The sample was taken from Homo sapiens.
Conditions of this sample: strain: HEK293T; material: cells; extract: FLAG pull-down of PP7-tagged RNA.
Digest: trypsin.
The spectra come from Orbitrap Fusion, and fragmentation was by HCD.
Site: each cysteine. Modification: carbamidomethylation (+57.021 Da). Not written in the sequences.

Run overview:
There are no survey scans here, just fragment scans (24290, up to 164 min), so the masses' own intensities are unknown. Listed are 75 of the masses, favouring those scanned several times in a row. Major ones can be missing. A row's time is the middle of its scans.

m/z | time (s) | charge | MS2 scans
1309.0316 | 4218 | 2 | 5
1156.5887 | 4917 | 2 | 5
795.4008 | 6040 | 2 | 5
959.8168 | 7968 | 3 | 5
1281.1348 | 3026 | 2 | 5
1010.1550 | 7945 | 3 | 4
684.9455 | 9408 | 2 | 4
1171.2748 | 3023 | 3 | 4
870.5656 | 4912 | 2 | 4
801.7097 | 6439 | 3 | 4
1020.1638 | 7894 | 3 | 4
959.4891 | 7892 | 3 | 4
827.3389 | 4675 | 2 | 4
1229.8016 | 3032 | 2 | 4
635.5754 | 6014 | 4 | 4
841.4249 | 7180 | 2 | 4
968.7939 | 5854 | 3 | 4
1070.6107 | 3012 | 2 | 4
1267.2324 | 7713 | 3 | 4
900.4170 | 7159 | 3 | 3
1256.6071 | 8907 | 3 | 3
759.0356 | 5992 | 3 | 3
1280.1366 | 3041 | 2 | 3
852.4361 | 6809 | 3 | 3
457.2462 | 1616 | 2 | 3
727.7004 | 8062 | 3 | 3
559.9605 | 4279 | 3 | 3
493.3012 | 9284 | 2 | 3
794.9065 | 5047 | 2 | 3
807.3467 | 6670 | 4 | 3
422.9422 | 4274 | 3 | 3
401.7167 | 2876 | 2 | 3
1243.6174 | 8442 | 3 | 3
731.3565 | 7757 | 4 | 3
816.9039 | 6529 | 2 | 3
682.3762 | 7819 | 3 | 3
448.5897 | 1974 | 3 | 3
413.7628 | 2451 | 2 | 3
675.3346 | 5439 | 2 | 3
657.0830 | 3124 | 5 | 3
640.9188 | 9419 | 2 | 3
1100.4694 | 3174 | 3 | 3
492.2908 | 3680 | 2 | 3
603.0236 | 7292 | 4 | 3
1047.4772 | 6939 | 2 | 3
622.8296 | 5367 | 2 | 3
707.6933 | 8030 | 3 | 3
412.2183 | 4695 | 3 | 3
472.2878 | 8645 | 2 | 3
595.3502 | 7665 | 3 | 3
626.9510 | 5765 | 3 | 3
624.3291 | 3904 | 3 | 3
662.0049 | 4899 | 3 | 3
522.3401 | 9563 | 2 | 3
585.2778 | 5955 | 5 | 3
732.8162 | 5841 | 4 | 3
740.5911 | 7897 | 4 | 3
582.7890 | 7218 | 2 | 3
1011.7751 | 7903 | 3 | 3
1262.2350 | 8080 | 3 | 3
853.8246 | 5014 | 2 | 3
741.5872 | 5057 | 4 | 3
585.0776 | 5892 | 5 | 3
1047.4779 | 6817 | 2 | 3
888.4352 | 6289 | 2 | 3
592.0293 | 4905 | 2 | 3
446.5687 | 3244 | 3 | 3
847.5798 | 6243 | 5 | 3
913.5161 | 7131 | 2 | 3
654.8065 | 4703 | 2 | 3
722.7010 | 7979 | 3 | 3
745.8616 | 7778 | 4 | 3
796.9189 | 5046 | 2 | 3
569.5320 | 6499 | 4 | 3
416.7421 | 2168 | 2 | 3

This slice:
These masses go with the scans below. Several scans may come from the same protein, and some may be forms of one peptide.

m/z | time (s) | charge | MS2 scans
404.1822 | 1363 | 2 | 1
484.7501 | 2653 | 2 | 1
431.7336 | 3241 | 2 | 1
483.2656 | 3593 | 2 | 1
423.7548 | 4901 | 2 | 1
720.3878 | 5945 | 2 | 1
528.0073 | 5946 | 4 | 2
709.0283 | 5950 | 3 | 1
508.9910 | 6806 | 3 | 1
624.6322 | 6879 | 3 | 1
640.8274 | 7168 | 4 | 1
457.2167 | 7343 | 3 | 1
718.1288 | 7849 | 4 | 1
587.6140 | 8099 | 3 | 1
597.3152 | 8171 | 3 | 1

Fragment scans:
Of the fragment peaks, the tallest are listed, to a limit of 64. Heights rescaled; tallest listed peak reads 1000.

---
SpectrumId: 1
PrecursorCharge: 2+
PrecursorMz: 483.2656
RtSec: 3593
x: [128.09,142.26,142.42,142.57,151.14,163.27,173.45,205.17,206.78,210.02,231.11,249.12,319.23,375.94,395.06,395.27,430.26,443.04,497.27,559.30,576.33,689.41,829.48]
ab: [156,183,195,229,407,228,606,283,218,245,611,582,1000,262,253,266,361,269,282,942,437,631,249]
Proposed peptide: EFIQEPAK(+4)
Probability correct: 0.99
Other candidates: none in contention
Protein: Protein arginine N-methyltransferase 5 (PRMT5, O14744)
Peaks accounted for: [(151.14, "y1 +K(+4)"), (319.23, "y3 +PA"), (576.33, "y5 +QE"), (689.41, "y6 +I"), (430.26, "y4-H2O"), (559.30, "y5-NH3"), (249.12, "a2")]

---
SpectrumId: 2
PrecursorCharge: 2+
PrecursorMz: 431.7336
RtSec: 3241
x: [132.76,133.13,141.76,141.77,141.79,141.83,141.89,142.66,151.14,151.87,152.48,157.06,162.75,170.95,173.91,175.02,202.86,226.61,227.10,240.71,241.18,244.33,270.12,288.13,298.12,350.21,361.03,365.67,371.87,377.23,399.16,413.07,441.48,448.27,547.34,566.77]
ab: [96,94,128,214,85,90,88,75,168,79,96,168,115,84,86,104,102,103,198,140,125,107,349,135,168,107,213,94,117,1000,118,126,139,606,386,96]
Proposed peptide: EWVAPEK(+4)
Probability correct: 0.99
Other candidates: none in contention
Protein: Protein arginine N-methyltransferase 5 (PRMT5, O14744)
Peaks accounted for: [(151.14, "y1 +K(+4)"), (377.23, "y3 +PE"), (448.27, "y4 +A"), (547.34, "y5 +V"), (133.13, "y1-H2O"), (298.12, "b2-H2O"), (288.13, "a2")]

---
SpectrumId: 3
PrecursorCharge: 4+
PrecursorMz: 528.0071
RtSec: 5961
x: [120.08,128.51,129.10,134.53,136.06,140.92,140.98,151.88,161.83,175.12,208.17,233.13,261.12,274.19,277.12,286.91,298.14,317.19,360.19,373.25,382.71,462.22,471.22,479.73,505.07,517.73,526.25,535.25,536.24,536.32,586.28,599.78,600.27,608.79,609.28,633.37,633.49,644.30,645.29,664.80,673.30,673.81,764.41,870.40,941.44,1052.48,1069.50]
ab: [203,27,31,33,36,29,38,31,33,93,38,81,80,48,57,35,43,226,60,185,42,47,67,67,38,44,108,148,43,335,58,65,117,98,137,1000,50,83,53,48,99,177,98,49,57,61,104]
Proposed peptide: EKDRDPEAQFEMPYVVR
Probability correct: 0.99
Other candidates: none in contention
Protein: Protein arginine N-methyltransferase 5 (PRMT5, O14744)
Peaks accounted for: [(175.12, "y1 +R"), (274.19, "y2 +V"), (373.25, "y3 +V"), (536.32, "y4 +Y"), (633.37, "y5 +P"), (317.19, "y5++"), (764.41, "y6 +M"), (382.71, "y6++"), (644.30, "b5"), (870.40, "b7 +PE"), (941.44, "b8 +A"), (471.22, "b8++"), (1069.50, "b9 +Q"), (535.25, "b9++"), (608.79, "b10++ +F"), (673.30, "b11++ +E"), (462.22, "b8-H2O++"), (1052.48, "b9-NH3"), (526.25, "b9-H2O++"), (599.78, "b10-H2O++"), (600.27, "b10-NH3++"), (664.80, "b11-NH3++"), (233.13, "internal PY-CO"), (261.12, "internal PY"), (277.12, "internal FE"), (298.14, "internal PEA"), (360.19, "internal PYV"), (120.08, "imm F"), (609.28, "b10++ 13C")]

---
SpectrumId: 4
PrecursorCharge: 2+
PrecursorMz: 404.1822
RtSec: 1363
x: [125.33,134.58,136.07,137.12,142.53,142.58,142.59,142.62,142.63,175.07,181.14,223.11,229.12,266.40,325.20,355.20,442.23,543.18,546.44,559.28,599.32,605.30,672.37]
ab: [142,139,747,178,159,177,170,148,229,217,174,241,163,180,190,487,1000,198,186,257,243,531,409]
Proposed peptide: DSYSSSR(+6)
Probability correct: 0.99
Other candidates: none in contention
Protein: RNA-binding motif protein, X chromosome (RBMX, P38159) (or a close relative)
Peaks accounted for: [(181.14, "y1 +R(+6)"), (355.20, "y3 +SS"), (442.23, "y4 +S"), (605.30, "y5 +Y"), (175.07, "a2"), (136.07, "imm Y")]

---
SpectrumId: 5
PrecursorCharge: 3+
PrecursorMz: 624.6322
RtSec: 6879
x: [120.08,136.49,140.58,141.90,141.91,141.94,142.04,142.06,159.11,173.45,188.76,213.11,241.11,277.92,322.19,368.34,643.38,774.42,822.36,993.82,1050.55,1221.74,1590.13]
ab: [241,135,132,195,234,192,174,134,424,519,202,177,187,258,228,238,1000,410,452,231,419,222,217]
Proposed peptide: DR(+10)DPEAQFEMPYVVR(+10)
Probability correct: 0.60
Other candidates: none in contention
Protein: Protein arginine N-methyltransferase 5 (PRMT5, O14744), if the peptide is right
Peaks accounted for: [(643.38, "y5"), (322.19, "y5++"), (774.42, "y6 +M"), (822.36, "b7"), (120.08, "imm F")]

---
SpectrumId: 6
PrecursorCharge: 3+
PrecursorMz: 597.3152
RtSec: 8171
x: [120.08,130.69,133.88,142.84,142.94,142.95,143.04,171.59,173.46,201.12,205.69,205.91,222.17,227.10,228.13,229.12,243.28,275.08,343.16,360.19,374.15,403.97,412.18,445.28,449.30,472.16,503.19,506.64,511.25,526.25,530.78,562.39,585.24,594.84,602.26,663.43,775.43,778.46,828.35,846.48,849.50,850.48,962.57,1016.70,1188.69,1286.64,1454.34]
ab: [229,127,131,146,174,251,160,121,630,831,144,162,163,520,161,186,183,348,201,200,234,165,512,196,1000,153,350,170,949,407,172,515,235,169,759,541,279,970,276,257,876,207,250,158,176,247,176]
Proposed peptide: DLNCVPEIADTLGAVAK(+4)
Probability correct: 0.99
Other candidates: none in contention
Protein: Protein arginine N-methyltransferase 5 (PRMT5, O14744)
Peaks accounted for: [(222.17, "y2 +AK(+4)"), (449.30, "y5 +GAV"), (562.39, "y6 +L"), (663.43, "y7 +T"), (778.46, "y8 +D"), (849.50, "y9 +A"), (962.57, "y10 +I"), (1188.69, "y12 +PE"), (594.84, "y12++"), (229.12, "b2 +DL"), (343.16, "b3 +N"), (503.19, "b4 +C"), (602.26, "b5 +V"), (828.35, "b7 +PE"), (585.24, "b5-NH3"), (201.12, "a2"), (227.10, "internal PE"), (228.13, "internal LN"), (275.08, "internal NC"), (374.15, "internal NCV"), (526.25, "internal PEIAD")]

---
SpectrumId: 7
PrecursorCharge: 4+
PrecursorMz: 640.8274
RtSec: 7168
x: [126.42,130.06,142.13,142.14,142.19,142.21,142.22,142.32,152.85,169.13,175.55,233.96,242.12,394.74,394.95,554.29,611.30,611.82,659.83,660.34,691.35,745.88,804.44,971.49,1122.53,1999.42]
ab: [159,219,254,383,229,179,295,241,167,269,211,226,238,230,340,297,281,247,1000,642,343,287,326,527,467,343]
Proposed peptide: K(+8)VWYEWAVTAPVCSAIHNPTGR(+10)
Probability correct: 0.90
Other candidates: none in contention
Protein: Protein arginine N-methyltransferase 5 (PRMT5, O14744)
Peaks accounted for: [(554.29, "y5"), (691.35, "y6 +H"), (804.44, "y7 +I"), (1122.53, "y10 +CSA"), (611.30, "y11++ +V"), (659.83, "y12++ +P"), (745.88, "y14++ +TA"), (971.49, "b7")]

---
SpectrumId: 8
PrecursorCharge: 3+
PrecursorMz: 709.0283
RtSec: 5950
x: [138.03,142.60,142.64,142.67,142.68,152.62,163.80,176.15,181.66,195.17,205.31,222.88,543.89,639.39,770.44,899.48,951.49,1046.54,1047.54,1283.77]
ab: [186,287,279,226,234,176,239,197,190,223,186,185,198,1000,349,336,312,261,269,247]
Proposed peptide: EK(+4)DR(+6)DPEAQFEMPYVVR(+6)
Probability correct: 0.90
Other candidates: none in contention
Protein: Protein arginine N-methyltransferase 5 (PRMT5, O14744)
Peaks accounted for: [(639.39, "y5"), (770.44, "y6 +M"), (899.48, "y7 +E"), (1046.54, "y8 +F"), (951.49, "b8"), (1047.54, "y8 13C")]

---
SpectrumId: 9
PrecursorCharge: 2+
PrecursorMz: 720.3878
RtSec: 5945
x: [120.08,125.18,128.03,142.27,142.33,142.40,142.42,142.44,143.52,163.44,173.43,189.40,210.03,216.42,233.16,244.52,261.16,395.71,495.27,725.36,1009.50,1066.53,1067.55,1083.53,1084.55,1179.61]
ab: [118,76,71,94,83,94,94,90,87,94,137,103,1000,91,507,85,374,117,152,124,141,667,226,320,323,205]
Proposed peptide: LFIGGLNTETNEK(+4)
Probability correct: 0.90
Other candidates: none in contention
Protein: RNA-binding motif protein, X chromosome (RBMX, P38159) (or a close relative)
Peaks accounted for: [(495.27, "y4"), (725.36, "y6 +TE"), (1009.50, "y9 +GLN"), (1066.53, "y10 +G"), (1179.61, "y11 +I"), (261.16, "b2 +LF"), (233.16, "a2"), (120.08, "imm F")]

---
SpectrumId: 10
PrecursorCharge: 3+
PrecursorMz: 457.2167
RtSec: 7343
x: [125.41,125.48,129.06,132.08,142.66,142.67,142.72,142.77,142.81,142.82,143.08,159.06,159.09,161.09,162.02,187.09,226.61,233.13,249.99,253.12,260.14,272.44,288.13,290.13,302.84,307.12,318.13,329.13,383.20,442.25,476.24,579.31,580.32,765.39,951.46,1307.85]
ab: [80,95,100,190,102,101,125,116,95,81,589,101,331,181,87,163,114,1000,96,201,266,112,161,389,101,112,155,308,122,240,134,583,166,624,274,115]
Proposed peptide: TWMWWHNFR(+6)
Probability correct: 0.99
Other candidates: none in contention
Protein: Protein arginine N-methyltransferase 5 (PRMT5, O14744)
Peaks accounted for: [(442.25, "y3 +NFR(+6)"), (579.31, "y4 +H"), (765.39, "y5 +W"), (383.20, "y5++"), (951.46, "y6 +W"), (476.24, "y6++"), (288.13, "b2 +TW"), (260.14, "a2"), (159.09, "imm W")]

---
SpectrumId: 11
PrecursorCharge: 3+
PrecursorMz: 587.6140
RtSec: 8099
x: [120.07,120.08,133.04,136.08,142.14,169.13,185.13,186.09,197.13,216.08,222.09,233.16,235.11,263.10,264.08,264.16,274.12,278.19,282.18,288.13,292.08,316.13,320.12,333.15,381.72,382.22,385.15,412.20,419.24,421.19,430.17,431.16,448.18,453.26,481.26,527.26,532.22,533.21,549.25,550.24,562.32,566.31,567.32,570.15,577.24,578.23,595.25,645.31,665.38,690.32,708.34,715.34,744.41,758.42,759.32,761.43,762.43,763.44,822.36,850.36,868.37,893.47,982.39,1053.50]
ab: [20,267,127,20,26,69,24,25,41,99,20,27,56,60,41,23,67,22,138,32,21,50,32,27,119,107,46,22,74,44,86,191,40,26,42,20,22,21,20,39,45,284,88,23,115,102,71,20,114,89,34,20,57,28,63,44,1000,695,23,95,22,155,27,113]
Proposed peptide: QGFDFLCMPVFHPR(+10)
Probability correct: 0.99
Other candidates: none in contention
Protein: Protein arginine N-methyltransferase 5 (PRMT5, O14744)
Peaks accounted for: [(185.13, "y1 +R(+10)"), (282.18, "y2 +P"), (419.24, "y3 +H"), (566.31, "y4 +F"), (665.38, "y5 +V"), (762.43, "y6 +P"), (381.72, "y6++"), (893.47, "y7 +M"), (1053.50, "y8 +C"), (527.26, "y8++"), (186.09, "b2 +QG"), (333.15, "b3 +F"), (448.18, "b4 +D"), (595.25, "b5 +F"), (708.34, "b6 +L"), (868.37, "b7 +C"), (316.13, "b3-NH3"), (430.17, "b4-H2O"), (431.16, "b4-NH3"), (577.24, "b5-H2O"), (690.32, "b6-H2O"), (850.36, "b7-H2O"), (982.39, "b8-NH3"), (169.13, "internal PV-CO"), (197.13, "internal PV"), (235.11, "internal FD-CO"), (263.10, "internal FD"), (264.08, "internal CM-CO"), (274.12, "internal LC"), (292.08, "internal CM"), (320.12, "internal GFD"), (421.19, "internal FLC"), (481.26, "internal PVFH"), (120.08, "imm F"), (133.04, "imm C(cam)")]

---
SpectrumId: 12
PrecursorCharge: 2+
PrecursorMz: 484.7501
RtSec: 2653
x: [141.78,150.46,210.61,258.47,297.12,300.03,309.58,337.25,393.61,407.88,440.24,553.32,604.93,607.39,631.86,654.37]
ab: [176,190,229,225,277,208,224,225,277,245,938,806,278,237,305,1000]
Proposed peptide: EGQTICVR(+6)
Probability correct: 0.85
Other candidates: none in contention
Protein: Protein arginine N-methyltransferase 5 (PRMT5, O14744)
Peaks accounted for: [(440.24, "y3 +CVR(+6)"), (553.32, "y4 +I"), (654.37, "y5 +T"), (297.12, "b3-H2O")]

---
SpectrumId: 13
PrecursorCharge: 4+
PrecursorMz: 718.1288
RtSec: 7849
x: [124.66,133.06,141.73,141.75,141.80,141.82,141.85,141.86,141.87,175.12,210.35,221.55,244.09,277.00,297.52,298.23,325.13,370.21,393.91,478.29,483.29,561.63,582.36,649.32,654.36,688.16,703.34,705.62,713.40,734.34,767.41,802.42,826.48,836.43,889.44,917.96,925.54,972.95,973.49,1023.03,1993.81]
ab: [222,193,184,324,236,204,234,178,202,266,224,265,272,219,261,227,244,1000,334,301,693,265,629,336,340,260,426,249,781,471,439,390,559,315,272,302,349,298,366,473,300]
Proposed peptide: CLLDR(+10)VPEEEK(+8)DTNVQVLMVLGAGR(+10)
Probability correct: 0.90
Other candidates: none in contention
Protein: Protein arginine N-methyltransferase 5 (PRMT5, O14744)
Peaks accounted for: [(370.21, "y4"), (483.29, "y5 +L"), (582.36, "y6 +V"), (713.40, "y7 +M"), (826.48, "y8 +L"), (925.54, "y9 +V"), (767.41, "b6")]

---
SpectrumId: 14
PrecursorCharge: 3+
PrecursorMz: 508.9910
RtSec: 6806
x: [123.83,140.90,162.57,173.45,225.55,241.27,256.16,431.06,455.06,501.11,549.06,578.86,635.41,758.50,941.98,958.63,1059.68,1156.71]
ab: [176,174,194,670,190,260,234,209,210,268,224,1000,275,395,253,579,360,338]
Proposed peptide: AAILPTSIFLTNK(+4)K(+4)
Probability correct: 0.85
Other candidates: none in contention
Protein: Protein arginine N-methyltransferase 5 (PRMT5, O14744)
Peaks accounted for: [(758.50, "y6"), (958.63, "y8 +SI"), (1059.68, "y9 +T"), (1156.71, "y10 +P"), (578.86, "y10++"), (635.41, "y11++ +L"), (256.16, "b3 +AAI")]

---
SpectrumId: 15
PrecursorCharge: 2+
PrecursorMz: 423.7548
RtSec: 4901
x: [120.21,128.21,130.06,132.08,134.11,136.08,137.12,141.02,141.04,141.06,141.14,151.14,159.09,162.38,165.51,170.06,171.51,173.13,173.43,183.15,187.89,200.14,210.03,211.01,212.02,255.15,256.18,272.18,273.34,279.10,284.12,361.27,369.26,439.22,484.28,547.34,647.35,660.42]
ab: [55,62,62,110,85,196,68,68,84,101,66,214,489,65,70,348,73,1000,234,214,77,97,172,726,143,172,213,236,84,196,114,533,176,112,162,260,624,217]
Proposed peptide: WLGEPIK(+4)
Probability correct: 0.98
Other candidates: none in contention
Protein: Protein arginine N-methyltransferase 5 (PRMT5, O14744)
Peaks accounted for: [(151.14, "y1 +K(+4)"), (361.27, "y3 +PI"), (547.34, "y5 +GE"), (660.42, "y6 +L"), (134.11, "y1-NH3"), (272.18, "a2"), (284.12, "internal GEP"), (159.09, "imm W")]

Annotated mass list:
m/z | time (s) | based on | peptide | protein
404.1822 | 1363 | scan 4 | DSYSSSR(+6) | RBMX (or a close relative)
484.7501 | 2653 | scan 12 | EGQTICVR(+6) | PRMT5
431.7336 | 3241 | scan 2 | EWVAPEK(+4) | PRMT5
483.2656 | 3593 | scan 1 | EFIQEPAK(+4) | PRMT5
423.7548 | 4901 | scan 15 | WLGEPIK(+4) | PRMT5
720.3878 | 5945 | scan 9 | LFIGGLNTETNEK(+4) | RBMX (or a close relative)
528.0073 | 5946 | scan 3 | EKDRDPEAQFEMPYVVR | PRMT5
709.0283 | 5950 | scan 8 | EK(+4)DR(+6)DPEAQFEMPYVVR(+6) | PRMT5
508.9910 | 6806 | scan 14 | AAILPTSIFLTNK(+4)K(+4) | PRMT5
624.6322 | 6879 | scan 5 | DR(+10)DPEAQFEMPYVVR(+10) (uncertain) | PRMT5, if the peptide is right
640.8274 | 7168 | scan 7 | K(+8)VWYEWAVTAPVCSAIHNPTGR(+10) | PRMT5
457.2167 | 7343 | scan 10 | TWMWWHNFR(+6) | PRMT5
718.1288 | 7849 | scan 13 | CLLDR(+10)VPEEEK(+8)DTNVQVLMVLGAGR(+10) | PRMT5
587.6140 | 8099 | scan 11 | QGFDFLCMPVFHPR(+10) | PRMT5
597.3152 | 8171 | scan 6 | DLNCVPEIADTLGAVAK(+4) | PRMT5

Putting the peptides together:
- Scans 1, 2, 3, 6, 7, 8, 10, 11, 12, 13, 14 and 15: 11 peptides of Protein arginine N-methyltransferase 5 (PRMT5, O14744). These scans cover residues 19-49, 53-60, 185-193, 221-241, 344-368, 422-428, 489-505, 594-601 and 610-631 of its 637 residues. Scan 5 may belong here too.
- Scans 4 and 9: 2 peptides of RNA-binding motif protein, X chromosome (RBMX, P38159). These scans cover residues 10-22 and 325-331 of its 391 residues. Each could also come from a close relative.